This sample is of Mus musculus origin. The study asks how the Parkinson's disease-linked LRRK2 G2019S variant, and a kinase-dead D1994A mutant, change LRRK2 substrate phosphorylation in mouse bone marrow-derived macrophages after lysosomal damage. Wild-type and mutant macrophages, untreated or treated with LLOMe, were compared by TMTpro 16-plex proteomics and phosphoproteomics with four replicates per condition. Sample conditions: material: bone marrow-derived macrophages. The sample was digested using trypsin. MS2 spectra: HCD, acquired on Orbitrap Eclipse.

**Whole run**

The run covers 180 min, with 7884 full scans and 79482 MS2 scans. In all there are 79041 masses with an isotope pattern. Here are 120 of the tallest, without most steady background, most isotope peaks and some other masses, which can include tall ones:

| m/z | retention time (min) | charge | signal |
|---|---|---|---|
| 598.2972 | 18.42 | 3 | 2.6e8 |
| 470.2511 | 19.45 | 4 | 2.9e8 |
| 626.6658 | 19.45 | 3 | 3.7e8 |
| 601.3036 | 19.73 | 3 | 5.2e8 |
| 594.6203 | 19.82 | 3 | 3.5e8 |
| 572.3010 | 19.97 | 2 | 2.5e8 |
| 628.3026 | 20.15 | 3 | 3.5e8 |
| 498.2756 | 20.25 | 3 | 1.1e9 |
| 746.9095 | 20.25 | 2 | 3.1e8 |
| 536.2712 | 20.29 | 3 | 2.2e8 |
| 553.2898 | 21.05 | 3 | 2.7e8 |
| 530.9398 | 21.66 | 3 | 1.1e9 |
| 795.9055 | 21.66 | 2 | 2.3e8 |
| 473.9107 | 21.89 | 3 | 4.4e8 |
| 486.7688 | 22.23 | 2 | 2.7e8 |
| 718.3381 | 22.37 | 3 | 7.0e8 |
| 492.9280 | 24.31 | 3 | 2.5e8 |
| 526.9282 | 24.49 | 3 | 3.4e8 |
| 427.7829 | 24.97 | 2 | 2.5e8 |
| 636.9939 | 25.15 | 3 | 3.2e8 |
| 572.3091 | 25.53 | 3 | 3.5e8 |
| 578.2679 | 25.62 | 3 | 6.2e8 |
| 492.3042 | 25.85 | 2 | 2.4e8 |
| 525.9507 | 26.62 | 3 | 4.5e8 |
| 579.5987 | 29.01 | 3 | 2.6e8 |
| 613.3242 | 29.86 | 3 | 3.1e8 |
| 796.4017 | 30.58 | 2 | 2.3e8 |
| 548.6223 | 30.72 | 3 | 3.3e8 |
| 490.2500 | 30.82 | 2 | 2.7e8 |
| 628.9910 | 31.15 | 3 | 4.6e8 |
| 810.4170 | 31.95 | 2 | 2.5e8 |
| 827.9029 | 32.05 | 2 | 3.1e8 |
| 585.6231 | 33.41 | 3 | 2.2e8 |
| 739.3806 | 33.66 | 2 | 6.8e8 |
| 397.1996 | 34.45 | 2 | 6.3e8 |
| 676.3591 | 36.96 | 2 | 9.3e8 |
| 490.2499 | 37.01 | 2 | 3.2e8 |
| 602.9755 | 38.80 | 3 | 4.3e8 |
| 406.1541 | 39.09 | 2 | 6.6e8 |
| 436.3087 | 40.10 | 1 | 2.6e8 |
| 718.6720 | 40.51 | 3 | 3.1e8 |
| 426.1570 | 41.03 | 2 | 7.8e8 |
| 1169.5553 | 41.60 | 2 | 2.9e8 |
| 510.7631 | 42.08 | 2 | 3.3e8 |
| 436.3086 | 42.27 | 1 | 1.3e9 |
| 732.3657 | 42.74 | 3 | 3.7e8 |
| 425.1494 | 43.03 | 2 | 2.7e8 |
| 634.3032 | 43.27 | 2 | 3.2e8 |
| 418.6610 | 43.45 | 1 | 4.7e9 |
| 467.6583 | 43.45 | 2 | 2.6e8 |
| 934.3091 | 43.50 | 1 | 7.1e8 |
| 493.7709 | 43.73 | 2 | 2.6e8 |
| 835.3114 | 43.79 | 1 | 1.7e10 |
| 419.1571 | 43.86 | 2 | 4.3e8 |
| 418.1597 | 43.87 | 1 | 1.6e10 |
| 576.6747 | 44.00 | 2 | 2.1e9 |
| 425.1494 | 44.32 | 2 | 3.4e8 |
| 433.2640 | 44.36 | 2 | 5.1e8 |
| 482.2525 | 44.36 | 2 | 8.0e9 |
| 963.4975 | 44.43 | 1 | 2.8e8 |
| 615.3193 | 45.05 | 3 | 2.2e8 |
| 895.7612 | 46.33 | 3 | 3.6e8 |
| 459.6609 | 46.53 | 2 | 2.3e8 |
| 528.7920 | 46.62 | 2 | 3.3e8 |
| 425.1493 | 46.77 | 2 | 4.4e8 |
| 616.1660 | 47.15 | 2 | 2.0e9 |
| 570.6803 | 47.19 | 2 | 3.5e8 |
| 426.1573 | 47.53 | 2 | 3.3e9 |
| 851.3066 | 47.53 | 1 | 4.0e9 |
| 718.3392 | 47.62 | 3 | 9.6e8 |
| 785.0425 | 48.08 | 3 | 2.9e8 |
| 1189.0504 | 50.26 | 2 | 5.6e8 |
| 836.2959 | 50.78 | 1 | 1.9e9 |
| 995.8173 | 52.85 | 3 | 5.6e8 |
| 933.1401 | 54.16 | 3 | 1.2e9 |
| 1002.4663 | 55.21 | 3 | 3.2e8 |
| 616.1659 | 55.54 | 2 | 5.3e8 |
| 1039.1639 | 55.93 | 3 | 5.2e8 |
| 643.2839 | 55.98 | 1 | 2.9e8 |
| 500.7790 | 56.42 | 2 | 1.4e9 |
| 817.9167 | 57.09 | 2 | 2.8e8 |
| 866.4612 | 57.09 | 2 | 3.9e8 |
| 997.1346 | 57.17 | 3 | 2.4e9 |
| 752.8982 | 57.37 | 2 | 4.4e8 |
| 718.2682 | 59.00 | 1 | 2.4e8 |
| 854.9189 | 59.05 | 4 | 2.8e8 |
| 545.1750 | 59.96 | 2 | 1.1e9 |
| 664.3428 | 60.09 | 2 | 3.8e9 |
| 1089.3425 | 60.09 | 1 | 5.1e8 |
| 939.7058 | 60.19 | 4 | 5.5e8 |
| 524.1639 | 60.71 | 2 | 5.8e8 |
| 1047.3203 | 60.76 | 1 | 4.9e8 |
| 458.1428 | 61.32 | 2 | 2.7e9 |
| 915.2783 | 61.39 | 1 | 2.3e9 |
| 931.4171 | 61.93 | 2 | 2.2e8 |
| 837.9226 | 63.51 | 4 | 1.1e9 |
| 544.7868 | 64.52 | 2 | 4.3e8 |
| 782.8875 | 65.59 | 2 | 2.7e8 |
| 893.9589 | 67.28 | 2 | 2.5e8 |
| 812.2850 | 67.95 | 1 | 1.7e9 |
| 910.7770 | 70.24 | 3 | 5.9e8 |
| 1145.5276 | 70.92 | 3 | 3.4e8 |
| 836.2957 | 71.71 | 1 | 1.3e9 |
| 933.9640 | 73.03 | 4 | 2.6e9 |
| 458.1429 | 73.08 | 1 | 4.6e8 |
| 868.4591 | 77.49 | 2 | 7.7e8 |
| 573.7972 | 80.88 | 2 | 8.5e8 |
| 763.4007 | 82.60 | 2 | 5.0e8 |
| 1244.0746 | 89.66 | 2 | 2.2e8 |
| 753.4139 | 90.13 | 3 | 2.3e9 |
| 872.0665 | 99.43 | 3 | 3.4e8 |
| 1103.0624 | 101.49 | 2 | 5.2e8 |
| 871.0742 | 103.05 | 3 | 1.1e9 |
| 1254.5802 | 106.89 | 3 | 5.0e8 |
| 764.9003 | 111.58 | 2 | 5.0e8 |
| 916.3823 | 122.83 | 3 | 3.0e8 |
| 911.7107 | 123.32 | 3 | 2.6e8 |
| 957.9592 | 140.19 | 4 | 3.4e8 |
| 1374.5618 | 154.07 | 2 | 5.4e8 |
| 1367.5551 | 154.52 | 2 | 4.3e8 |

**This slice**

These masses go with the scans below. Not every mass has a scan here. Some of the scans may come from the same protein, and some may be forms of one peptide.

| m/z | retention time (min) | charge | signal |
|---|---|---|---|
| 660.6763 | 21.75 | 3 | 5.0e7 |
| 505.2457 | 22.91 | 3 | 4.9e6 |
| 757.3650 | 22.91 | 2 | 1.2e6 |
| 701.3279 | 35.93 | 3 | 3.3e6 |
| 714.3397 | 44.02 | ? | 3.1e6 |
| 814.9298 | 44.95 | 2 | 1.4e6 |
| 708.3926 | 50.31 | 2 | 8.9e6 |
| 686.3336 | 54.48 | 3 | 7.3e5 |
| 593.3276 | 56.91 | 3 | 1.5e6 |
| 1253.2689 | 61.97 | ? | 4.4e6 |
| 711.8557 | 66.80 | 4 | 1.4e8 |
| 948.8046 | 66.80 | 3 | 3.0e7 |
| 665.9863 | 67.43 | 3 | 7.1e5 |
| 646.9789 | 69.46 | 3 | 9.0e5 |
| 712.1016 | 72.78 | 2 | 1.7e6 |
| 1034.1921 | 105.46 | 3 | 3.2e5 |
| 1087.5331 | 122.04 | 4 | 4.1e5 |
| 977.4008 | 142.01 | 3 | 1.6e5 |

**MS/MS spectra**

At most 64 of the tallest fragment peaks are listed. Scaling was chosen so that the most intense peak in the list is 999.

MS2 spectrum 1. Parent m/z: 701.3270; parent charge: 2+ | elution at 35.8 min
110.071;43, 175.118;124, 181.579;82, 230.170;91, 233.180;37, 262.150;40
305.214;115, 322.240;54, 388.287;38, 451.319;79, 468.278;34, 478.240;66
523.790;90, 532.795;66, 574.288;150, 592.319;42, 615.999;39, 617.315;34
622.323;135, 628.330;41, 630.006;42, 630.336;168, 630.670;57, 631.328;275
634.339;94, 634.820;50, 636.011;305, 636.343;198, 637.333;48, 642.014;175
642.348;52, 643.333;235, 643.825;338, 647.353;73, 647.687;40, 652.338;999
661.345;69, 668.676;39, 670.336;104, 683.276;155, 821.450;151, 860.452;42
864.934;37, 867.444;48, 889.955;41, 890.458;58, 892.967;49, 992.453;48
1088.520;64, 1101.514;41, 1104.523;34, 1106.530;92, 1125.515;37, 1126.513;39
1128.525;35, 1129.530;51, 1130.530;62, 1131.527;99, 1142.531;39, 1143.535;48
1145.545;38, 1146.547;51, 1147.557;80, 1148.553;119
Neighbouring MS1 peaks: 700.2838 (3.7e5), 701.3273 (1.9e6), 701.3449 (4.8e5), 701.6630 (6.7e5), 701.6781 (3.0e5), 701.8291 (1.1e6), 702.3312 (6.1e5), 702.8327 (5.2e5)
Interpretation: [+304.2071]-YSDRFS[+79.9663]SR - 80%; [+304.2071]-YSDRFSS[+79.9663]R - 15%
Positional isomers that this scan does not fully resolve.
Annotated peaks for the leading candidate:
110.071;43 (unassigned), 175.118;124 (y1), 181.579;82 (unassigned), 230.170;91 (unassigned), 233.180;37 (unassigned), 262.150;40 (y2)
305.214;115 (intact tag), 322.240;54 (unassigned), 388.287;38 (unassigned), 451.319;79 (unassigned), 468.278;34 (b1), 478.240;66 (y4-H3PO4)
523.790;90 (unassigned), 532.795;66 (unassigned), 574.288;150 (unassigned), 592.319;42 (unassigned), 615.999;39 (unassigned), 617.315;34 (unassigned)
622.323;135 (unassigned), 628.330;41 (unassigned), 630.006;42 (unassigned), 630.336;168 (unassigned), 630.670;57 (unassigned), 631.328;275 (unassigned)
634.339;94 (y5-H3PO4), 634.820;50 (unassigned), 636.011;305 (unassigned), 636.343;198 (unassigned), 637.333;48 (unassigned), 642.014;175 (unassigned)
642.348;52 (a3), 643.333;235 (unassigned), 643.825;338 (unassigned), 647.353;73 (unassigned), 647.687;40 (unassigned), 652.338;999 (prec-H3PO4++)
661.345;69 (unassigned), 668.676;39 (unassigned), 670.336;104 (b3), 683.276;155 (unassigned), 821.450;151 (unassigned), 860.452;42 (unassigned)
864.934;37 (unassigned), 867.444;48 (unassigned), 889.955;41 (unassigned), 890.458;58 (unassigned), 892.967;49 (unassigned), 992.453;48 (unassigned)
1088.520;64 (unassigned), 1101.514;41 (unassigned), 1104.523;34 (unassigned), 1106.530;92 (unassigned), 1125.515;37 (unassigned), 1126.513;39 (unassigned)
1128.525;35 (unassigned), 1129.530;51 (unassigned), 1130.530;62 (unassigned), 1131.527;99 (unassigned), 1142.531;39 (unassigned), 1143.535;48 (unassigned)
1145.545;38 (unassigned), 1146.547;51 (unassigned), 1147.557;80 (unassigned), 1148.553;119 (unassigned)

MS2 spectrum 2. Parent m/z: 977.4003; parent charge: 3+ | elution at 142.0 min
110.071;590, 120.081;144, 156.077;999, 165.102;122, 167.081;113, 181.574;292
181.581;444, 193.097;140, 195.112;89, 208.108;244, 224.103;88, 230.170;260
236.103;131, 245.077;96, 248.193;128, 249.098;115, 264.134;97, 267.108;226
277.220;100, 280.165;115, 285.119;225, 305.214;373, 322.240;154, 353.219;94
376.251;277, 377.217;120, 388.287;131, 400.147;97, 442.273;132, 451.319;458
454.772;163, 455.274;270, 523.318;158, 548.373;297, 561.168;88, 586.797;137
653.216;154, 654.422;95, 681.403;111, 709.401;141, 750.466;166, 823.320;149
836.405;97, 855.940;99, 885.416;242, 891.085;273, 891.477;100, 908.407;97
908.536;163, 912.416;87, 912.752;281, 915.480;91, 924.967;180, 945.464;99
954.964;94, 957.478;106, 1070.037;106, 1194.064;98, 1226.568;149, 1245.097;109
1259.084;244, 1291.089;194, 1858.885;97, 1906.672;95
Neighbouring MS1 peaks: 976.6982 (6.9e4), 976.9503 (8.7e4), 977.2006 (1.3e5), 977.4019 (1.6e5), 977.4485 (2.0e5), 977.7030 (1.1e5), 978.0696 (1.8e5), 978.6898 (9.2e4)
Interpretation: [+304.2071]-AFWM[+15.9949]AIGGDRDEIEGLS[+79.9663]S[+79.9663]DDEH - 70%
Annotated peaks:
110.071;590 (immonium H), 120.081;144 (immonium F), 156.077;999 (y1), 165.102;122 (unassigned), 167.081;113 (unassigned), 181.574;292 (unassigned)
181.581;444 (unassigned), 193.097;140 (unassigned), 195.112;89 (unassigned), 208.108;244 (unassigned), 224.103;88 (unassigned), 230.170;260 (unassigned)
236.103;131 (unassigned), 245.077;96 (unassigned), 248.193;128 (unassigned), 249.098;115 (unassigned), 264.134;97 (unassigned), 267.108;226 (y2-H2O)
277.220;100 (unassigned), 280.165;115 (unassigned), 285.119;225 (y2), 305.214;373 (intact tag), 322.240;154 (unassigned), 353.219;94 (unassigned)
376.251;277 (b1), 377.217;120 (unassigned), 388.287;131 (unassigned), 400.147;97 (y3), 442.273;132 (unassigned), 451.319;458 (unassigned)
454.772;163 (unassigned), 455.274;270 (unassigned), 523.318;158 (b2), 548.373;297 (unassigned), 561.168;88 (unassigned), 586.797;137 (unassigned)
653.216;154 (unassigned), 654.422;95 (unassigned), 681.403;111 (a3), 709.401;141 (b3), 750.466;166 (unassigned), 823.320;149 (unassigned)
836.405;97 (unassigned), 855.940;99 (unassigned), 885.416;242 (unassigned), 891.085;273 (unassigned), 891.477;100 (unassigned), 908.407;97 (unassigned)
908.536;163 (unassigned), 912.416;87 (unassigned), 912.752;281 (unassigned), 915.480;91 (unassigned), 924.967;180 (unassigned), 945.464;99 (unassigned)
954.964;94 (unassigned), 957.478;106 (unassigned), 1070.037;106 (unassigned), 1194.064;98 (unassigned), 1226.568;149 (unassigned), 1245.097;109 (unassigned)
1259.084;244 (unassigned), 1291.089;194 (unassigned), 1858.885;97 (unassigned), 1906.672;95 (unassigned)

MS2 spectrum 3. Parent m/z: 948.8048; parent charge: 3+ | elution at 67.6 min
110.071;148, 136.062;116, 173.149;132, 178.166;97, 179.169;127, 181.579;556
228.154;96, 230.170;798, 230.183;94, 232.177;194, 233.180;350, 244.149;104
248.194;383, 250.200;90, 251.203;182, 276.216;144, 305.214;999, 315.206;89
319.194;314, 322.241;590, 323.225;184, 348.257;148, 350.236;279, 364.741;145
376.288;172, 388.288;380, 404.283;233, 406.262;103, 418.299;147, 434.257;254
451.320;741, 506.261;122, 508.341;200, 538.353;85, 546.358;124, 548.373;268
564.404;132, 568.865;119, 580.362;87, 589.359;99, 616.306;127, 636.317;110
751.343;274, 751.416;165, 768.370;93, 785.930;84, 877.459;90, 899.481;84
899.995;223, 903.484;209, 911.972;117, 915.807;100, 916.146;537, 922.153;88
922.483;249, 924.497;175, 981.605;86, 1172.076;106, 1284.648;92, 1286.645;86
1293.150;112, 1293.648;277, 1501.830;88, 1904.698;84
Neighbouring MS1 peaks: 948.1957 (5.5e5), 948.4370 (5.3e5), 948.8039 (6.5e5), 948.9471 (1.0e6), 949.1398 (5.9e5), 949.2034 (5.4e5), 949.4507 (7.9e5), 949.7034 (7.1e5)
Interpretation: [+304.2071]-VGQAQDILRTDS[+79.9663]HDGETEGK[+304.2071] - 90%
Annotated peaks:
110.071;148 (immonium H), 136.062;116 (unassigned), 173.149;132 (unassigned), 178.166;97 (unassigned), 179.169;127 (unassigned), 181.579;556 (unassigned)
228.154;96 (unassigned), 230.170;798 (unassigned), 230.183;94 (unassigned), 232.177;194 (unassigned), 233.180;350 (unassigned), 244.149;104 (unassigned)
248.194;383 (unassigned), 250.200;90 (unassigned), 251.203;182 (unassigned), 276.216;144 (unassigned), 305.214;999 (intact tag), 315.206;89 (unassigned)
319.194;314 (y3++), 322.241;590 (unassigned), 323.225;184 (unassigned), 348.257;148 (unassigned), 350.236;279 (unassigned), 364.741;145 (unassigned)
376.288;172 (a1), 388.288;380 (unassigned), 404.283;233 (b1), 406.262;103 (unassigned), 418.299;147 (unassigned), 434.257;254 (unassigned)
451.320;741 (y1), 506.261;122 (unassigned), 508.341;200 (y2), 538.353;85 (unassigned), 546.358;124 (unassigned), 548.373;268 (unassigned)
564.404;132 (unassigned), 568.865;119 (unassigned), 580.362;87 (unassigned), 589.359;99 (b3), 616.306;127 (unassigned), 636.317;110 (unassigned)
751.343;274 (unassigned), 751.416;165 (b11++), 768.370;93 (unassigned), 785.930;84 (b12-H3PO4++), 877.459;90 (unassigned), 899.481;84 (unassigned)
899.995;223 (unassigned), 903.484;209 (b6), 911.972;117 (b14-H3PO4++), 915.807;100 (unassigned), 916.146;537 (prec-H3PO4+++), 922.153;88 (unassigned)
922.483;249 (y14-H3PO4++), 924.497;175 (y6), 981.605;86 (unassigned), 1172.076;106 (y19-H3PO4++), 1284.648;92 (unassigned), 1286.645;86 (unassigned)
1293.150;112 (unassigned), 1293.648;277 (unassigned), 1501.830;88 (b11), 1904.698;84 (unassigned)

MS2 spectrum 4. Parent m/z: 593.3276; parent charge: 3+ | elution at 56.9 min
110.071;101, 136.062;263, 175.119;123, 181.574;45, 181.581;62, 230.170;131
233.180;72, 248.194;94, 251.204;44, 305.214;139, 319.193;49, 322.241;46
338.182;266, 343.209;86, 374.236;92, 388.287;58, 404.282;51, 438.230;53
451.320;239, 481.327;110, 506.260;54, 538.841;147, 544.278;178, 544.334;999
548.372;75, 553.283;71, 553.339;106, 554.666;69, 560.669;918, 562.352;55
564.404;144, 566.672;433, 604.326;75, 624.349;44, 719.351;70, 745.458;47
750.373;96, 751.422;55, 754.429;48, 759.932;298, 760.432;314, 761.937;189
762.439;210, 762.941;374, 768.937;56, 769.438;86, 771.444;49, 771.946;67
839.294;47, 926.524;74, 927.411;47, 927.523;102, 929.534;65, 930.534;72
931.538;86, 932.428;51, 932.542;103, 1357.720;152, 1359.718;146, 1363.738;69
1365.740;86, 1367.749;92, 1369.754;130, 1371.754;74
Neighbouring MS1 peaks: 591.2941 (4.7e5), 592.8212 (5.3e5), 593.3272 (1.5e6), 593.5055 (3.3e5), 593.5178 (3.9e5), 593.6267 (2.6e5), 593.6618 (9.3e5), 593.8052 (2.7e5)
Interpretation: [+304.2071]-S[+79.9663]TEDRQLLK[+304.2071] - 90%; [+304.2071]-ST[+79.9663]EDRQLLK[+304.2071] - 10%
Positional isomers that this scan does not fully resolve.
Annotated peaks for the leading candidate:
110.071;101 (unassigned), 136.062;263 (unassigned), 175.119;123 (unassigned), 181.574;45 (unassigned), 181.581;62 (unassigned), 230.170;131 (unassigned)
233.180;72 (unassigned), 248.194;94 (unassigned), 251.204;44 (unassigned), 305.214;139 (intact tag), 319.193;49 (unassigned), 322.241;46 (unassigned)
338.182;266 (unassigned), 343.209;86 (unassigned), 374.236;92 (unassigned), 388.287;58 (unassigned), 404.282;51 (unassigned), 438.230;53 (b5-H3PO4++)
451.320;239 (y1), 481.327;110 (y5++), 506.260;54 (unassigned), 538.841;147 (y6++), 544.278;178 (unassigned), 544.334;999 (unassigned)
548.372;75 (unassigned), 553.283;71 (unassigned), 553.339;106 (unassigned), 554.666;69 (unassigned), 560.669;918 (prec-H3PO4+++), 562.352;55 (unassigned)
564.404;144 (y2), 566.672;433 (unassigned), 604.326;75 (b3-H3PO4), 624.349;44 (unassigned), 719.351;70 (b4-H3PO4), 745.458;47 (unassigned)
750.373;96 (unassigned), 751.422;55 (unassigned), 754.429;48 (unassigned), 759.932;298 (unassigned), 760.432;314 (unassigned), 761.937;189 (unassigned)
762.439;210 (unassigned), 762.941;374 (unassigned), 768.937;56 (unassigned), 769.438;86 (unassigned), 771.444;49 (unassigned), 771.946;67 (unassigned)
839.294;47 (unassigned), 926.524;74 (unassigned), 927.411;47 (unassigned), 927.523;102 (unassigned), 929.534;65 (unassigned), 930.534;72 (unassigned)
931.538;86 (unassigned), 932.428;51 (unassigned), 932.542;103 (unassigned), 1357.720;152 (unassigned), 1359.718;146 (unassigned), 1363.738;69 (unassigned)
1365.740;86 (unassigned), 1367.749;92 (unassigned), 1369.754;130 (unassigned), 1371.754;74 (unassigned)

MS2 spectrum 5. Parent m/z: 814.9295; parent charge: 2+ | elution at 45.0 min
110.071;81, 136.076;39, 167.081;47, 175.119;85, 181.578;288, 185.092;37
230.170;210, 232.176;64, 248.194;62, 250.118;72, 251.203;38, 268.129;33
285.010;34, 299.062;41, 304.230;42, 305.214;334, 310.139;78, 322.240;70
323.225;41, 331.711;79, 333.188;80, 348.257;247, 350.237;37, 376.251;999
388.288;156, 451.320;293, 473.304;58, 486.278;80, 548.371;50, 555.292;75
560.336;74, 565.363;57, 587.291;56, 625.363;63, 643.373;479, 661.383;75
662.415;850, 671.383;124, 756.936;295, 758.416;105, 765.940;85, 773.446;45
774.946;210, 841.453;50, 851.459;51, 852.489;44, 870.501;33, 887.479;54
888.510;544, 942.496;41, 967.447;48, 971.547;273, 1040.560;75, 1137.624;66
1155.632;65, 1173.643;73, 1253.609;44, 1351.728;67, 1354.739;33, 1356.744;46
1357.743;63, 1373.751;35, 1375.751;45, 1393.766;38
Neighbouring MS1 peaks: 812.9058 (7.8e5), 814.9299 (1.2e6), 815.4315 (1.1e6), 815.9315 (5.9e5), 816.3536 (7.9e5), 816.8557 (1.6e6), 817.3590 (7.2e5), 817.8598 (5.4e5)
Interpretation: [+304.2071]-APST[+79.9663]PEPNK[+304.2071] - 99%
Annotated peaks:
110.071;81 (unassigned), 136.076;39 (unassigned), 167.081;47 (internal PS-H2O), 175.119;85 (unassigned), 181.578;288 (unassigned), 185.092;37 (internal PS)
230.170;210 (unassigned), 232.176;64 (unassigned), 248.194;62 (unassigned), 250.118;72 (unassigned), 251.203;38 (unassigned), 268.129;33 (unassigned)
285.010;34 (unassigned), 299.062;41 (unassigned), 304.230;42 (unassigned), 305.214;334 (intact tag), 310.139;78 (unassigned), 322.240;70 (unassigned)
323.225;41 (unassigned), 331.711;79 (unassigned), 333.188;80 (unassigned), 348.257;247 (a1), 350.237;37 (unassigned), 376.251;999 (b1)
388.288;156 (unassigned), 451.320;293 (y1), 473.304;58 (b2), 486.278;80 (y6-H3PO4++), 548.371;50 (unassigned), 555.292;75 (unassigned)
560.336;74 (b3), 565.363;57 (y2), 587.291;56 (unassigned), 625.363;63 (unassigned), 643.373;479 (b4-H3PO4), 661.383;75 (unassigned)
662.415;850 (y3), 671.383;124 (unassigned), 756.936;295 (unassigned), 758.416;105 (unassigned), 765.940;85 (prec-H3PO4++), 773.446;45 (y4-H2O)
774.946;210 (unassigned), 841.453;50 (unassigned), 851.459;51 (unassigned), 852.489;44 (unassigned), 870.501;33 (y5-H2O), 887.479;54 (unassigned)
888.510;544 (y5), 942.496;41 (unassigned), 967.447;48 (b6), 971.547;273 (y6-H3PO4), 1040.560;75 (unassigned), 1137.624;66 (unassigned)
1155.632;65 (y8-H3PO4), 1173.643;73 (unassigned), 1253.609;44 (y8), 1351.728;67 (unassigned), 1354.739;33 (unassigned), 1356.744;46 (unassigned)
1357.743;63 (unassigned), 1373.751;35 (unassigned), 1375.751;45 (unassigned), 1393.766;38 (unassigned)

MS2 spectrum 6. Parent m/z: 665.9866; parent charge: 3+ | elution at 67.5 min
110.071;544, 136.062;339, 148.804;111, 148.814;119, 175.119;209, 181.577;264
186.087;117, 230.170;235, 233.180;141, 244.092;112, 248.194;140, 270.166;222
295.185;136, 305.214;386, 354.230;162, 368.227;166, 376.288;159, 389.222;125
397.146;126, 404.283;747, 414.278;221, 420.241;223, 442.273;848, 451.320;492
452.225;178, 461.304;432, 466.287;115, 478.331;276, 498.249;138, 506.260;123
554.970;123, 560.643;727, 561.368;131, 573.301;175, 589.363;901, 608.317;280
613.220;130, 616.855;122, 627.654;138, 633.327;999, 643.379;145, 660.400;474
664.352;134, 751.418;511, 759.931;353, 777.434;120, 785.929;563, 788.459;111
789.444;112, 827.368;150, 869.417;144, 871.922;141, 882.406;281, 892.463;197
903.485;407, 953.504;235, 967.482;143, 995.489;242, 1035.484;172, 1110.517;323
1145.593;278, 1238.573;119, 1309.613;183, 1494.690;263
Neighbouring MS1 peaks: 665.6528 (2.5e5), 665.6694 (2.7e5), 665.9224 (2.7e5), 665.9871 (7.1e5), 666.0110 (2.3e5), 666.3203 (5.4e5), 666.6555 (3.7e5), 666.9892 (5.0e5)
Relative to scan 3, this peptide measures about 848.45 Da lighter. Recurring here: that scan's b1, b3, b6 and b11++.
Interpretation: [+304.2071]-VGQAQDILRTDS[+79.9663]HDG - 99%
Annotated peaks:
110.071;544 (immonium H), 136.062;339 (unassigned), 148.804;111 (unassigned), 148.814;119 (unassigned), 175.119;209 (unassigned), 181.577;264 (unassigned)
186.087;117 (internal GQ), 230.170;235 (unassigned), 233.180;141 (unassigned), 244.092;112 (internal QD), 248.194;140 (unassigned), 270.166;222 (unassigned)
295.185;136 (unassigned), 305.214;386 (intact tag), 354.230;162 (unassigned), 368.227;166 (unassigned), 376.288;159 (a1), 389.222;125 (unassigned)
397.146;126 (y4-H3PO4), 404.283;747 (b1), 414.278;221 (unassigned), 420.241;223 (unassigned), 442.273;848 (unassigned), 451.320;492 (unassigned)
452.225;178 (unassigned), 461.304;432 (b2), 466.287;115 (unassigned), 478.331;276 (unassigned), 498.249;138 (y9-H3PO4++), 506.260;123 (unassigned)
554.970;123 (unassigned), 560.643;727 (unassigned), 561.368;131 (a3), 573.301;175 (unassigned), 589.363;901 (b3), 608.317;280 (unassigned)
613.220;130 (y6-H3PO4), 616.855;122 (unassigned), 627.654;138 (unassigned), 633.327;999 (prec-H3PO4+++), 643.379;145 (b9++), 660.400;474 (b4)
664.352;134 (unassigned), 751.418;511 (b11++), 759.931;353 (unassigned), 777.434;120 (unassigned), 785.929;563 (b12-H3PO4++), 788.459;111 (b5)
789.444;112 (unassigned), 827.368;150 (unassigned), 869.417;144 (unassigned), 871.922;141 (unassigned), 882.406;281 (y8-H3PO4), 892.463;197 (unassigned)
903.485;407 (b6), 953.504;235 (unassigned), 967.482;143 (unassigned), 995.489;242 (y9-H3PO4), 1035.484;172 (unassigned), 1110.517;323 (y10-H3PO4)
1145.593;278 (unassigned), 1238.573;119 (y11-H3PO4), 1309.613;183 (y12-H3PO4), 1494.690;263 (y14-H3PO4)

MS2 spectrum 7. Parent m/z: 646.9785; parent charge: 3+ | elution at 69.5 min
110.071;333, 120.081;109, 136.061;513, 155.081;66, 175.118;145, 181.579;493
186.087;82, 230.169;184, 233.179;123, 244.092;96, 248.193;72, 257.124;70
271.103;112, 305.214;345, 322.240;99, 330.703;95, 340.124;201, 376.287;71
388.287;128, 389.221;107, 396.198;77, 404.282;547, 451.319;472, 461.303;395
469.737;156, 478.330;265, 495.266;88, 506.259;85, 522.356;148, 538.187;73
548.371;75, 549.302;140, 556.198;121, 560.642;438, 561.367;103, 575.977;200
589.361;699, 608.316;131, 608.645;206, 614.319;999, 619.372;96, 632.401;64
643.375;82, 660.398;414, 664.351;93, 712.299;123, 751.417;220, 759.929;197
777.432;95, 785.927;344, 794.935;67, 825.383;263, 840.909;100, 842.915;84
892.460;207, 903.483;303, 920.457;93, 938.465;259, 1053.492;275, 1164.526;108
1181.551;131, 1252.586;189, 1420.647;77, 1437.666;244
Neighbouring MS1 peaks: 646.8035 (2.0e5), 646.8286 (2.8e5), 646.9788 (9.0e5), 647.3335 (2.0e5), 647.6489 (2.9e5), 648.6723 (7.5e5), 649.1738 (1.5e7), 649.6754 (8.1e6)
Compared with scan 6, this peptide measures about 57.02 Da lighter. Shared peaks include scan 6's b1, b2, b3, b4, b6, b9++ and b11++.
Interpretation: [+304.2071]-VGQAQDILRTDS[+79.9663]HD - 98%
Annotated peaks:
110.071;333 (immonium H), 120.081;109 (unassigned), 136.061;513 (unassigned), 155.081;66 (unassigned), 175.118;145 (unassigned), 181.579;493 (unassigned)
186.087;82 (internal GQ), 230.169;184 (unassigned), 233.179;123 (unassigned), 244.092;96 (internal QD), 248.193;72 (unassigned), 257.124;70 (internal GQA)
271.103;112 (y2), 305.214;345 (intact tag), 322.240;99 (unassigned), 330.703;95 (unassigned), 340.124;201 (y3-H3PO4), 376.287;71 (a1)
388.287;128 (unassigned), 389.221;107 (unassigned), 396.198;77 (unassigned), 404.282;547 (b1), 451.319;472 (unassigned), 461.303;395 (b2)
469.737;156 (y8-H3PO4++), 478.330;265 (unassigned), 495.266;88 (unassigned), 506.259;85 (unassigned), 522.356;148 (unassigned), 538.187;73 (unassigned)
548.371;75 (unassigned), 549.302;140 (unassigned), 556.198;121 (y5-H3PO4), 560.642;438 (unassigned), 561.367;103 (a3), 575.977;200 (unassigned)
589.361;699 (b3), 608.316;131 (unassigned), 608.645;206 (unassigned), 614.319;999 (prec-H3PO4+++), 619.372;96 (unassigned), 632.401;64 (a4)
643.375;82 (b9++), 660.398;414 (b4), 664.351;93 (unassigned), 712.299;123 (y6-H3PO4), 751.417;220 (b11++), 759.929;197 (unassigned)
777.432;95 (unassigned), 785.927;344 (b12-H3PO4++), 794.935;67 (unassigned), 825.383;263 (y7-H3PO4), 840.909;100 (unassigned), 842.915;84 (unassigned)
892.460;207 (unassigned), 903.483;303 (b6), 920.457;93 (unassigned), 938.465;259 (y8-H3PO4), 1053.492;275 (y9-H3PO4), 1164.526;108 (unassigned)
1181.551;131 (y10-H3PO4), 1252.586;189 (y11-H3PO4), 1420.647;77 (unassigned), 1437.666;244 (y13-H3PO4)

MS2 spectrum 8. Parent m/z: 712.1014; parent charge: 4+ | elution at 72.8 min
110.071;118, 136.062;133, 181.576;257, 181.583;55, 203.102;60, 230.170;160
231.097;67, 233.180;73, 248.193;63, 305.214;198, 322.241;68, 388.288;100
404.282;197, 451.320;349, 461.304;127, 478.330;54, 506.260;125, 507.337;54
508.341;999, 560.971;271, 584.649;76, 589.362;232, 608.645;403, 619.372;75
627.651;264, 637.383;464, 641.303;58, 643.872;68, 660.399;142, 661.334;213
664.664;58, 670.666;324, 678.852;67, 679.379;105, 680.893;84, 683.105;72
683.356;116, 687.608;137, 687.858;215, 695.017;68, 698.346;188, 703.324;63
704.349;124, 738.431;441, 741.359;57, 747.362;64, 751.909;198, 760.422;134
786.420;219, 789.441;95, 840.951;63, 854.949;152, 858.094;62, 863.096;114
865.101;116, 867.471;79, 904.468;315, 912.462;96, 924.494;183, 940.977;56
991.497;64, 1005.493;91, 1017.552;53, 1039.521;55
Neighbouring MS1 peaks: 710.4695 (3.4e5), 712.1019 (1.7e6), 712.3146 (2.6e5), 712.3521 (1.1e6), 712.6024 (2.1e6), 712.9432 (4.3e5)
Against scan 3, the neutral mass is about 0.98 Da heavier. Recurring here: scan 3's b1, b3, y1, y2 and y6. Moved by the same mass: that scan's b6 to 904.468.
Interpretation: [+304.2071]-VGQAQ[+0.9840]DILRT[+79.9663]DSHDGETEGK[+304.2071] - 90%
Annotated peaks:
110.071;118 (immonium H), 136.062;133 (unassigned), 181.576;257 (unassigned), 181.583;55 (unassigned), 203.102;60 (internal ET-CO), 230.170;160 (unassigned)
231.097;67 (internal ET), 233.180;73 (unassigned), 248.193;63 (unassigned), 305.214;198 (intact tag), 322.241;68 (unassigned), 388.288;100 (unassigned)
404.282;197 (b1), 451.320;349 (y1), 461.304;127 (b2), 478.330;54 (unassigned), 506.260;125 (unassigned), 507.337;54 (unassigned)
508.341;999 (y2), 560.971;271 (unassigned), 584.649;76 (unassigned), 589.362;232 (b3), 608.645;403 (unassigned), 619.372;75 (y3-H2O)
627.651;264 (unassigned), 637.383;464 (y3), 641.303;58 (b14+++), 643.872;68 (b9++), 660.399;142 (b4), 661.334;213 (unassigned)
664.664;58 (unassigned), 670.666;324 (unassigned), 678.852;67 (unassigned), 679.379;105 (unassigned), 680.893;84 (unassigned), 683.105;72 (unassigned)
683.356;116 (unassigned), 687.608;137 (prec-H3PO4++++), 687.858;215 (prec-H3PO4++++ iso1), 695.017;68 (unassigned), 698.346;188 (unassigned), 703.324;63 (b16+++)
704.349;124 (unassigned), 738.431;441 (y4), 741.359;57 (unassigned), 747.362;64 (unassigned), 751.909;198 (unassigned), 760.422;134 (unassigned)
786.420;219 (b12-H3PO4++), 789.441;95 (b5), 840.951;63 (unassigned), 854.949;152 (b13-H3PO4++), 858.094;62 (unassigned), 863.096;114 (unassigned)
865.101;116 (unassigned), 867.471;79 (y5), 904.468;315 (b6), 912.462;96 (b14-H3PO4++), 924.494;183 (y6), 940.977;56 (b15-H3PO4++)
991.497;64 (unassigned), 1005.493;91 (b16-H3PO4++), 1017.552;53 (b7), 1039.521;55 (y7)

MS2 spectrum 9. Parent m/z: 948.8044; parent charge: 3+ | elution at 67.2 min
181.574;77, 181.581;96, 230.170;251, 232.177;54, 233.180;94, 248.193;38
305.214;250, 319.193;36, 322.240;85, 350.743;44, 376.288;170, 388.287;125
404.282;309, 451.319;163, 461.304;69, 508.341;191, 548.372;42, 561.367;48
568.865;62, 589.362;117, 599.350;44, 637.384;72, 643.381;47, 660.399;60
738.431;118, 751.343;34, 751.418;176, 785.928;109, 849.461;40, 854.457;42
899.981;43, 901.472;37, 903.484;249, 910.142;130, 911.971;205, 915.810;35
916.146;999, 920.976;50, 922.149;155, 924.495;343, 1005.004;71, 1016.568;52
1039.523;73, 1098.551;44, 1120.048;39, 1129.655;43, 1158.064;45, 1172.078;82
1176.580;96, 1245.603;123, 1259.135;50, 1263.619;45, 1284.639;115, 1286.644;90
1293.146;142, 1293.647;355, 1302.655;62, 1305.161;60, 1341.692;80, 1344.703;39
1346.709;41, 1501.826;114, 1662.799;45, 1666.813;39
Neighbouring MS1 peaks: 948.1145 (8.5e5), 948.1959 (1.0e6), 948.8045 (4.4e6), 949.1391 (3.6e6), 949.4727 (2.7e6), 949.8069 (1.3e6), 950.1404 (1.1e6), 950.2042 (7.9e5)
Same precursor as scan 3 and at about the same time. Recurring here: that scan's b3, b6, b11, b11++, y1, y2, y3++ and y6.
Interpretation: [+304.2071]-VGQAQDILRTDS[+79.9663]HDGETEGK[+304.2071] - 99%
Annotated peaks:
181.574;77 (unassigned), 181.581;96 (unassigned), 230.170;251 (unassigned), 232.177;54 (unassigned), 233.180;94 (unassigned), 248.193;38 (unassigned)
305.214;250 (intact tag), 319.193;36 (y3++), 322.240;85 (unassigned), 350.743;44 (unassigned), 376.288;170 (a1), 388.287;125 (unassigned)
404.282;309 (b1), 451.319;163 (y1), 461.304;69 (b2), 508.341;191 (y2), 548.372;42 (unassigned), 561.367;48 (a3)
568.865;62 (unassigned), 589.362;117 (b3), 599.350;44 (unassigned), 637.384;72 (y3), 643.381;47 (b9++), 660.399;60 (b4)
738.431;118 (y4), 751.343;34 (unassigned), 751.418;176 (b11++), 785.928;109 (b12-H3PO4++), 849.461;40 (y5-H2O), 854.457;42 (b13-H3PO4++)
899.981;43 (unassigned), 901.472;37 (unassigned), 903.484;249 (b6), 910.142;130 (unassigned), 911.971;205 (b14-H3PO4++), 915.810;35 (unassigned)
916.146;999 (prec-H3PO4+++), 920.976;50 (unassigned), 922.149;155 (unassigned), 924.495;343 (y6), 1005.004;71 (b16-H3PO4++), 1016.568;52 (b7)
1039.523;73 (y7), 1098.551;44 (unassigned), 1120.048;39 (b18-H3PO4++), 1129.655;43 (b8), 1158.064;45 (unassigned), 1172.078;82 (y19-H3PO4++)
1176.580;96 (y8), 1245.603;123 (y9-H3PO4), 1259.135;50 (unassigned), 1263.619;45 (unassigned), 1284.639;115 (unassigned), 1286.644;90 (unassigned)
1293.146;142 (unassigned), 1293.647;355 (unassigned), 1302.655;62 (unassigned), 1305.161;60 (unassigned), 1341.692;80 (unassigned), 1344.703;39 (unassigned)
1346.709;41 (unassigned), 1501.826;114 (b11), 1662.799;45 (unassigned), 1666.813;39 (unassigned)

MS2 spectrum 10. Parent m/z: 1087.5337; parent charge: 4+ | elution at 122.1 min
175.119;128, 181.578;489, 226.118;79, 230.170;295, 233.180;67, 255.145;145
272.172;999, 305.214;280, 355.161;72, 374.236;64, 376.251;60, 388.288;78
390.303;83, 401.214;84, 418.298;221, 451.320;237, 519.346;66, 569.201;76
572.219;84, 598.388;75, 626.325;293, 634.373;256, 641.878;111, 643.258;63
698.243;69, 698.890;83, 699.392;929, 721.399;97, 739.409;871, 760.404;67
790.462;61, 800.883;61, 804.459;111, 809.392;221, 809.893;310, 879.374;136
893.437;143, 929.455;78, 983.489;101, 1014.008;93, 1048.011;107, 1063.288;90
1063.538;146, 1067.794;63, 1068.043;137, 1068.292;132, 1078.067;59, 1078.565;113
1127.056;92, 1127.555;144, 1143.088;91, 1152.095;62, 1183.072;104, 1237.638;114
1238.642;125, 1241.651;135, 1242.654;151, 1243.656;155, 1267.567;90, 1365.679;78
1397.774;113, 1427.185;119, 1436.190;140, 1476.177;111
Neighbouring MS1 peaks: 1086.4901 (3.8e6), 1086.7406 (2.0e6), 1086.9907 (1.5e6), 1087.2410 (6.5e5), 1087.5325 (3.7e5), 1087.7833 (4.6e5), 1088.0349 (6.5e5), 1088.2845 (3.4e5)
Interpretation: [+304.2071]-LTDSK[+304.2071]EDPIY[+79.9663]DEPEGLAPAPPRGLY[+79.9663]DLPQEPR - 99%
Annotated peaks:
175.119;128 (y1), 181.578;489 (unassigned), 226.118;79 (internal PQ), 230.170;295 (unassigned), 233.180;67 (unassigned), 255.145;145 (y2-NH3)
272.172;999 (y2), 305.214;280 (intact tag), 355.161;72 (internal PQE), 374.236;64 (unassigned), 376.251;60 (unassigned), 388.288;78 (unassigned)
390.303;83 (a1), 401.214;84 (y3), 418.298;221 (b1), 451.320;237 (unassigned), 519.346;66 (b2), 569.201;76 (internal DPIY[+79.9663])
572.219;84 (unassigned), 598.388;75 (unassigned), 626.325;293 (y5), 634.373;256 (b3), 641.878;111 (b6++), 643.258;63 (unassigned)
698.243;69 (internal PIY[+79.9663]DE), 698.890;83 (unassigned), 699.392;929 (b7++), 721.399;97 (b4), 739.409;871 (y6), 760.404;67 (unassigned)
790.462;61 (unassigned), 800.883;61 (y13-NH3++), 804.459;111 (b9++), 809.392;221 (y13++), 809.893;310 (y13++ iso1), 879.374;136 (unassigned)
893.437;143 (y15++), 929.455;78 (unassigned), 983.489;101 (b11++), 1014.008;93 (y18++), 1048.011;107 (b12++), 1063.288;90 (unassigned)
1063.538;146 (unassigned), 1067.794;63 (unassigned), 1068.043;137 (unassigned), 1068.292;132 (unassigned), 1078.067;59 (unassigned), 1078.565;113 (unassigned)
1127.056;92 (y20++), 1127.555;144 (y20++ iso1), 1143.088;91 (unassigned), 1152.095;62 (unassigned), 1183.072;104 (y21-NH3++), 1237.638;114 (unassigned)
1238.642;125 (unassigned), 1241.651;135 (unassigned), 1242.654;151 (unassigned), 1243.656;155 (unassigned), 1267.567;90 (y10), 1365.679;78 (b19++)
1397.774;113 (b7), 1427.185;119 (unassigned), 1436.190;140 (unassigned), 1476.177;111 (unassigned)

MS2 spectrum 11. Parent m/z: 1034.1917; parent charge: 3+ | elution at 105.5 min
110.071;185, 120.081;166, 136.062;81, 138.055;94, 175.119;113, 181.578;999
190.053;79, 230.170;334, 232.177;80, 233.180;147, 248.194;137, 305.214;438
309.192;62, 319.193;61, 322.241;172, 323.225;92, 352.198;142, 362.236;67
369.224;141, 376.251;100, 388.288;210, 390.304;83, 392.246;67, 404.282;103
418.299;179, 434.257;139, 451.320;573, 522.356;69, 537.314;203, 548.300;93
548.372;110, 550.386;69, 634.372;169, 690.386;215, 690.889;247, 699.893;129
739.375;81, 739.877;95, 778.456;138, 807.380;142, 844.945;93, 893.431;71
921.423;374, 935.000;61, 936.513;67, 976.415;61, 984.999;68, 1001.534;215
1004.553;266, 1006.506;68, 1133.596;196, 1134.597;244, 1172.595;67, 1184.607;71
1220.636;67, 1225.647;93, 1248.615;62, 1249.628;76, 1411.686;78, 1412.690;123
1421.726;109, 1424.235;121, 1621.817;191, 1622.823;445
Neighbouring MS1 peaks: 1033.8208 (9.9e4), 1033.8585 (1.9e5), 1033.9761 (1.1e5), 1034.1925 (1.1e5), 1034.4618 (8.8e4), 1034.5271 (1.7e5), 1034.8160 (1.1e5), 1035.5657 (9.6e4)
Interpretation: [+304.2071]-LTDS[+79.9663]K[+304.2071]EDPIYDEPEGLAPAPPR isolated at M+2 - 95%
Annotated peaks:
110.071;185 (unassigned), 120.081;166 (unassigned), 136.062;81 (unassigned), 138.055;94 (unassigned), 175.119;113 (y1), 181.578;999 (unassigned)
190.053;79 (unassigned), 230.170;334 (unassigned), 232.177;80 (unassigned), 233.180;147 (unassigned), 248.194;137 (unassigned), 305.214;438 (intact tag)
309.192;62 (unassigned), 319.193;61 (unassigned), 322.241;172 (unassigned), 323.225;92 (unassigned), 352.198;142 (y3-NH3), 362.236;67 (unassigned)
369.224;141 (y3), 376.251;100 (unassigned), 388.288;210 (unassigned), 390.304;83 (a1), 392.246;67 (unassigned), 404.282;103 (unassigned)
418.299;179 (b1), 434.257;139 (unassigned), 451.320;573 (unassigned), 522.356;69 (unassigned), 537.314;203 (y5), 548.300;93 (unassigned)
548.372;110 (unassigned), 550.386;69 (unassigned), 634.372;169 (b3), 690.386;215 (b7-H3PO4++), 690.889;247 (b7-H3PO4++ iso1), 699.893;129 (unassigned)
739.375;81 (b7++), 739.877;95 (b7++ iso1), 778.456;138 (y8), 807.380;142 (unassigned), 844.945;93 (unassigned), 893.431;71 (unassigned)
921.423;374 (unassigned), 935.000;61 (unassigned), 936.513;67 (unassigned), 976.415;61 (unassigned), 984.999;68 (unassigned), 1001.534;215 (unassigned)
1004.553;266 (y10), 1006.506;68 (unassigned), 1133.596;196 (y11), 1134.597;244 (y11 iso1), 1172.595;67 (unassigned), 1184.607;71 (unassigned)
1220.636;67 (unassigned), 1225.647;93 (unassigned), 1248.615;62 (y12), 1249.628;76 (y12 iso1), 1411.686;78 (y13), 1412.690;123 (y13 iso1)
1421.726;109 (unassigned), 1424.235;121 (unassigned), 1621.817;191 (y15), 1622.823;445 (y15 iso1)

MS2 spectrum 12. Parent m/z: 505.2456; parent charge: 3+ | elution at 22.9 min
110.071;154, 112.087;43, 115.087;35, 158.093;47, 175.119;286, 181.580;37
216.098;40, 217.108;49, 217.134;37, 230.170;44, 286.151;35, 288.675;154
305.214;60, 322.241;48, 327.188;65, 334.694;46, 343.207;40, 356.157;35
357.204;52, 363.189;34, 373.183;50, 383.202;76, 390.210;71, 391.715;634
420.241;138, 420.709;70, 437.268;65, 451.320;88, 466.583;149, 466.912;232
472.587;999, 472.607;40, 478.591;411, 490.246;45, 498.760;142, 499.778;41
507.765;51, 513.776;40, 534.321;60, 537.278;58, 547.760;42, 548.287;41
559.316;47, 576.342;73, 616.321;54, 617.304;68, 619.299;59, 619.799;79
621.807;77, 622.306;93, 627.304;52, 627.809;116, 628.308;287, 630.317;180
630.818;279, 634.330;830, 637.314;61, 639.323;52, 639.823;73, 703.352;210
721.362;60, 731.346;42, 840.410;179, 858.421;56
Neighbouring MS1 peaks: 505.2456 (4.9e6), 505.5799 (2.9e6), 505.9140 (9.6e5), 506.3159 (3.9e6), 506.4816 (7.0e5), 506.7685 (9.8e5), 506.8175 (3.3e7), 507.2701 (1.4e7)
Interpretation: [+304.2071]-DRHS[+79.9663]PFSQR - 99%
Annotated peaks:
110.071;154 (immonium H), 112.087;43 (immonium R-NH3), 115.087;35 (unassigned), 158.093;47 (y1-NH3), 175.119;286 (y1), 181.580;37 (unassigned)
216.098;40 (internal SQ), 217.108;49 (unassigned), 217.134;37 (unassigned), 230.170;44 (unassigned), 286.151;35 (y2-NH3), 288.675;154 (b2++)
305.214;60 (intact tag), 322.241;48 (unassigned), 327.188;65 (unassigned), 334.694;46 (unassigned), 343.207;40 (unassigned), 356.157;35 (unassigned)
357.204;52 (b3++), 363.189;34 (unassigned), 373.183;50 (y3-NH3), 383.202;76 (unassigned), 390.210;71 (y3), 391.715;634 (b4-H3PO4++)
420.241;138 (b1), 420.709;70 (y7-H3PO4++), 437.268;65 (unassigned), 451.320;88 (unassigned), 466.583;149 (unassigned), 466.912;232 (unassigned)
472.587;999 (prec-H3PO4+++), 472.607;40 (unassigned), 478.591;411 (unassigned), 490.246;45 (unassigned), 498.760;142 (y8-H3PO4++), 499.778;41 (unassigned)
507.765;51 (unassigned), 513.776;40 (b6-H3PO4++), 534.321;60 (unassigned), 537.278;58 (y4), 547.760;42 (unassigned), 548.287;41 (unassigned)
559.316;47 (b2-NH3), 576.342;73 (b2), 616.321;54 (y5-H2O), 617.304;68 (y5-NH3), 619.299;59 (unassigned), 619.799;79 (unassigned)
621.807;77 (unassigned), 622.306;93 (unassigned), 627.304;52 (unassigned), 627.809;116 (unassigned), 628.308;287 (unassigned), 630.317;180 (unassigned)
630.818;279 (unassigned), 634.330;830 (y5), 637.314;61 (unassigned), 639.323;52 (unassigned), 639.823;73 (unassigned), 703.352;210 (y6-H3PO4)
721.362;60 (unassigned), 731.346;42 (unassigned), 840.410;179 (y7-H3PO4), 858.421;56 (unassigned)

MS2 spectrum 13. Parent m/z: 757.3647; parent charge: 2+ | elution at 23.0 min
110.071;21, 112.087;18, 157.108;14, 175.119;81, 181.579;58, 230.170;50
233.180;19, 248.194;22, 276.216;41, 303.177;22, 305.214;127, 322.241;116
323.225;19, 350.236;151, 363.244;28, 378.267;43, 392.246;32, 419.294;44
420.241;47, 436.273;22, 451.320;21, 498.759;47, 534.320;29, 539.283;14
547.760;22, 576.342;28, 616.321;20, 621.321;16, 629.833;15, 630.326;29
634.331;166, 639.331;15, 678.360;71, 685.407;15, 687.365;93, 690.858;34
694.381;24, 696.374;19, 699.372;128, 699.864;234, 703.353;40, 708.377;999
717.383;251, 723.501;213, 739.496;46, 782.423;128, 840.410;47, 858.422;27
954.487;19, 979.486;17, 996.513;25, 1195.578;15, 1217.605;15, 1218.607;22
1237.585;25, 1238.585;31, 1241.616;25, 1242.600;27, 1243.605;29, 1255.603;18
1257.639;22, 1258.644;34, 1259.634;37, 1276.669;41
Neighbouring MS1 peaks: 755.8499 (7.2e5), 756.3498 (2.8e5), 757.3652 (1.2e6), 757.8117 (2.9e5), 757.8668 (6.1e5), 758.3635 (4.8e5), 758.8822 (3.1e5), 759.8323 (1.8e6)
The same neutral mass as scan 12, at another charge and at about the same time. Recurring here: that scan's b1, b2, y1 and y5.
Interpretation: [+304.2071]-DRHS[+79.9663]PFSQR - 99%
Annotated peaks:
110.071;21 (immonium H), 112.087;18 (immonium R-NH3), 157.108;14 (y1-H2O), 175.119;81 (y1), 181.579;58 (unassigned), 230.170;50 (unassigned)
233.180;19 (unassigned), 248.194;22 (unassigned), 276.216;41 (unassigned), 303.177;22 (y2), 305.214;127 (intact tag), 322.241;116 (unassigned)
323.225;19 (unassigned), 350.236;151 (unassigned), 363.244;28 (unassigned), 378.267;43 (unassigned), 392.246;32 (a1), 419.294;44 (unassigned)
420.241;47 (b1), 436.273;22 (unassigned), 451.320;21 (unassigned), 498.759;47 (y8-H3PO4++), 534.320;29 (unassigned), 539.283;14 (unassigned)
547.760;22 (unassigned), 576.342;28 (b2), 616.321;20 (y5-H2O), 621.321;16 (b8-H3PO4++), 629.833;15 (unassigned), 630.326;29 (unassigned)
634.331;166 (y5), 639.331;15 (unassigned), 678.360;71 (unassigned), 685.407;15 (a3), 687.365;93 (unassigned), 690.858;34 (unassigned)
694.381;24 (unassigned), 696.374;19 (b3-NH3), 699.372;128 (unassigned), 699.864;234 (unassigned), 703.353;40 (y6-H3PO4), 708.377;999 (prec-H3PO4++)
717.383;251 (unassigned), 723.501;213 (unassigned), 739.496;46 (unassigned), 782.423;128 (b4-H3PO4), 840.410;47 (y7-H3PO4), 858.422;27 (unassigned)
954.487;19 (unassigned), 979.486;17 (unassigned), 996.513;25 (y8-H3PO4), 1195.578;15 (unassigned), 1217.605;15 (unassigned), 1218.607;22 (unassigned)
1237.585;25 (unassigned), 1238.585;31 (unassigned), 1241.616;25 (unassigned), 1242.600;27 (unassigned), 1243.605;29 (unassigned), 1255.603;18 (unassigned)
1257.639;22 (unassigned), 1258.644;34 (unassigned), 1259.634;37 (unassigned), 1276.669;41 (unassigned)

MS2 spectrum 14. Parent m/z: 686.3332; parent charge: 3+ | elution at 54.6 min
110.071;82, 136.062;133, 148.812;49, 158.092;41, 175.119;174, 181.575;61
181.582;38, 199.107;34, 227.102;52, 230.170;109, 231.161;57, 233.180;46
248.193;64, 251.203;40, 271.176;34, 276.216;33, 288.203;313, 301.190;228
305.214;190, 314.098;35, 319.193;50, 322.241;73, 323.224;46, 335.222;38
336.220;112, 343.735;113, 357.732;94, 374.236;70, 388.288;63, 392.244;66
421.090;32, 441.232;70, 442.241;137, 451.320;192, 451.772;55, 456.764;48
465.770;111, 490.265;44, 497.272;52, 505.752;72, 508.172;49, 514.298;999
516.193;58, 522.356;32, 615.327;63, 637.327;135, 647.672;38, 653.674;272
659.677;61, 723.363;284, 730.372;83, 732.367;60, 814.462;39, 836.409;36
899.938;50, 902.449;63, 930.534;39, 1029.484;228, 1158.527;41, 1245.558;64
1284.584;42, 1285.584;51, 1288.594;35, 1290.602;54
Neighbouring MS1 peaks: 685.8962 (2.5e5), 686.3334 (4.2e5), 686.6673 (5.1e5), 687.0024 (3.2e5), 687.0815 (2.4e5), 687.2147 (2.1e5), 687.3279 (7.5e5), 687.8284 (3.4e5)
Interpretation: [+304.2071]-RAS[+79.9663]ISEPSDTDPELR - 99%
Annotated peaks:
110.071;82 (unassigned), 136.062;133 (unassigned), 148.812;49 (unassigned), 158.092;41 (y1-NH3), 175.119;174 (y1), 181.575;61 (unassigned)
181.582;38 (unassigned), 199.107;34 (internal EP-CO), 227.102;52 (internal EP), 230.170;109 (unassigned), 231.161;57 (b1++), 233.180;46 (unassigned)
248.193;64 (unassigned), 251.203;40 (unassigned), 271.176;34 (y2-NH3), 276.216;33 (unassigned), 288.203;313 (y2), 301.190;228 (b3-H3PO4++)
305.214;190 (intact tag), 314.098;35 (unassigned), 319.193;50 (unassigned), 322.241;73 (unassigned), 323.224;46 (unassigned), 335.222;38 (unassigned)
336.220;112 (unassigned), 343.735;113 (unassigned), 357.732;94 (b4-H3PO4++), 374.236;70 (unassigned), 388.288;63 (unassigned), 392.244;66 (unassigned)
421.090;32 (unassigned), 441.232;70 (b5-H2O++), 442.241;137 (unassigned), 451.320;192 (unassigned), 451.772;55 (unassigned), 456.764;48 (unassigned)
465.770;111 (b6-H3PO4++), 490.265;44 (unassigned), 497.272;52 (y4-NH3), 505.752;72 (b6-H2O++), 508.172;49 (unassigned), 514.298;999 (y4)
516.193;58 (internal PSDTD), 522.356;32 (unassigned), 615.327;63 (b9-H3PO4++), 637.327;135 (unassigned), 647.672;38 (unassigned), 653.674;272 (prec-H3PO4+++)
659.677;61 (unassigned), 723.363;284 (b11-H3PO4++), 730.372;83 (y6), 732.367;60 (unassigned), 814.462;39 (unassigned), 836.409;36 (b13-H3PO4++)
899.938;50 (unassigned), 902.449;63 (unassigned), 930.534;39 (b6-H3PO4), 1029.484;228 (y9), 1158.527;41 (y10), 1245.558;64 (y11)
1284.584;42 (unassigned), 1285.584;51 (unassigned), 1288.594;35 (unassigned), 1290.602;54 (unassigned)

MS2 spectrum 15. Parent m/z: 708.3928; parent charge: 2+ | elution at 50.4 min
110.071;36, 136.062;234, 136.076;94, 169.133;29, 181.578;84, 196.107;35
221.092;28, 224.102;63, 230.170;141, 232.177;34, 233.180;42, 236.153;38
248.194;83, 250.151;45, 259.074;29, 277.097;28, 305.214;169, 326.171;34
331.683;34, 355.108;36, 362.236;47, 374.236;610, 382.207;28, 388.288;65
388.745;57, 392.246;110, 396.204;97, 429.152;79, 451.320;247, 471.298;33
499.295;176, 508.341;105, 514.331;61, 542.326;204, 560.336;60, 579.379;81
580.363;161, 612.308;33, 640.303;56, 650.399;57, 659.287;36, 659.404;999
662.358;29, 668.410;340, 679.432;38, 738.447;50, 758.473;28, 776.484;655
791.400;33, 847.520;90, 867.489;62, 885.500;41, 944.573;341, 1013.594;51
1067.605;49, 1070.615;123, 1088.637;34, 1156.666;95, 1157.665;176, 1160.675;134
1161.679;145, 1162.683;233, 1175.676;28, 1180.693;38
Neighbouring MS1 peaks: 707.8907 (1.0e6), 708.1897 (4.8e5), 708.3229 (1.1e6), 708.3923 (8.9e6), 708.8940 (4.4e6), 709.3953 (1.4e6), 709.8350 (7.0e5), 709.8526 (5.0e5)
Interpretation: [+304.2071]-S[+79.9663]PAPVEK[+304.2071] - 99%
Annotated peaks:
110.071;36 (unassigned), 136.062;234 (unassigned), 136.076;94 (unassigned), 169.133;29 (unassigned), 181.578;84 (unassigned), 196.107;35 (unassigned)
221.092;28 (unassigned), 224.102;63 (unassigned), 230.170;141 (unassigned), 232.177;34 (unassigned), 233.180;42 (unassigned), 236.153;38 (unassigned)
248.194;83 (unassigned), 250.151;45 (unassigned), 259.074;29 (unassigned), 277.097;28 (unassigned), 305.214;169 (intact tag), 326.171;34 (internal PVE)
331.683;34 (unassigned), 355.108;36 (unassigned), 362.236;47 (unassigned), 374.236;610 (unassigned), 382.207;28 (unassigned), 388.288;65 (unassigned)
388.745;57 (y4++), 392.246;110 (unassigned), 396.204;97 (unassigned), 429.152;79 (unassigned), 451.320;247 (y1), 471.298;33 (unassigned)
499.295;176 (unassigned), 508.341;105 (unassigned), 514.331;61 (unassigned), 542.326;204 (b3-H3PO4), 560.336;60 (unassigned), 579.379;81 (unassigned)
580.363;161 (y2), 612.308;33 (a3), 640.303;56 (b3), 650.399;57 (unassigned), 659.287;36 (unassigned), 659.404;999 (prec-H3PO4++)
662.358;29 (unassigned), 668.410;340 (unassigned), 679.432;38 (y3), 738.447;50 (b5-H3PO4), 758.473;28 (y4-H2O), 776.484;655 (y4)
791.400;33 (unassigned), 847.520;90 (y5), 867.489;62 (b6-H3PO4), 885.500;41 (unassigned), 944.573;341 (y6), 1013.594;51 (unassigned)
1067.605;49 (unassigned), 1070.615;123 (unassigned), 1088.637;34 (unassigned), 1156.666;95 (unassigned), 1157.665;176 (unassigned), 1160.675;134 (unassigned)
1161.679;145 (unassigned), 1162.683;233 (unassigned), 1175.676;28 (unassigned), 1180.693;38 (unassigned)

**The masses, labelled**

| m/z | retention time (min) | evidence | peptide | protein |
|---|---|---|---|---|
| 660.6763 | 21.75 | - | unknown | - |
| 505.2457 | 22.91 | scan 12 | [+304.2071]-DRHS[+79.9663]PFSQR | Znf608 |
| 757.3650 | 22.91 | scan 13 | [+304.2071]-DRHS[+79.9663]PFSQR | Znf608 |
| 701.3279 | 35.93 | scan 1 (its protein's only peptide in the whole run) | [+304.2071]-YSDRFS[+79.9663]SR (site uncertain) | Srsf5 (rests on one peptide) |
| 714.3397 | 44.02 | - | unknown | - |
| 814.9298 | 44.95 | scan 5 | [+304.2071]-APST[+79.9663]PEPNK[+304.2071] | Znf608 |
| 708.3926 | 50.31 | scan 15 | [+304.2071]-S[+79.9663]PAPVEK[+304.2071] | Znf608 (or a close relative) |
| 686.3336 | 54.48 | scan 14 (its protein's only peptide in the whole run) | [+304.2071]-RAS[+79.9663]ISEPSDTDPELR | Stk11ip (rests on one peptide) |
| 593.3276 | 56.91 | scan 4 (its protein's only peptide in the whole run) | [+304.2071]-S[+79.9663]TEDRQLLK[+304.2071] (site uncertain) | Trim24 (rests on one peptide) |
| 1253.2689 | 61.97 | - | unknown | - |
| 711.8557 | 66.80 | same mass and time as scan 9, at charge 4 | [+304.2071]-VGQAQDILRTDS[+79.9663]HDGETEGK[+304.2071] | Dok1 |
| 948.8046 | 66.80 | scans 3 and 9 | [+304.2071]-VGQAQDILRTDS[+79.9663]HDGETEGK[+304.2071] | Dok1 |
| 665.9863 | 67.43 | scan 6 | [+304.2071]-VGQAQDILRTDS[+79.9663]HDG | Dok1 |
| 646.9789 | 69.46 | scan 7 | [+304.2071]-VGQAQDILRTDS[+79.9663]HD | Dok1 |
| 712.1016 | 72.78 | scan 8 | [+304.2071]-VGQAQ[+0.9840]DILRT[+79.9663]DSHDGETEGK[+304.2071] | Dok1 |
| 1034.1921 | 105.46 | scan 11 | [+304.2071]-LTDS[+79.9663]K[+304.2071]EDPIYDEPEGLAPAPPR isolated at M+2 | Dok1 |
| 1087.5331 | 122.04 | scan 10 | [+304.2071]-LTDSK[+304.2071]EDPIY[+79.9663]DEPEGLAPAPPRGLY[+79.9663]DLPQEPR | Dok1 |
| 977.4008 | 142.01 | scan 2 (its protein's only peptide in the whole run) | [+304.2071]-AFWM[+15.9949]AIGGDRDEIEGLS[+79.9663]S[+79.9663]DDEH (uncertain) | Aagab, if the peptide is right (rests on one peptide) |

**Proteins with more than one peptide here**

- Scans 3, 6, 7, 8, 9, 10 and 11: 5 peptides of Docking protein 1 (Dok1, P97465). These scans cover residues 258-277 and 352-383 of its 482 residues.
- Scans 5, 12, 13 and 15: 3 peptides of Zinc finger protein 608 (Znf608, Q56A10). These scans cover residues 1155-1163, 1429-1435 and 1449-1457 of its 1511 residues. 1 of the peptides could also come from a close relative.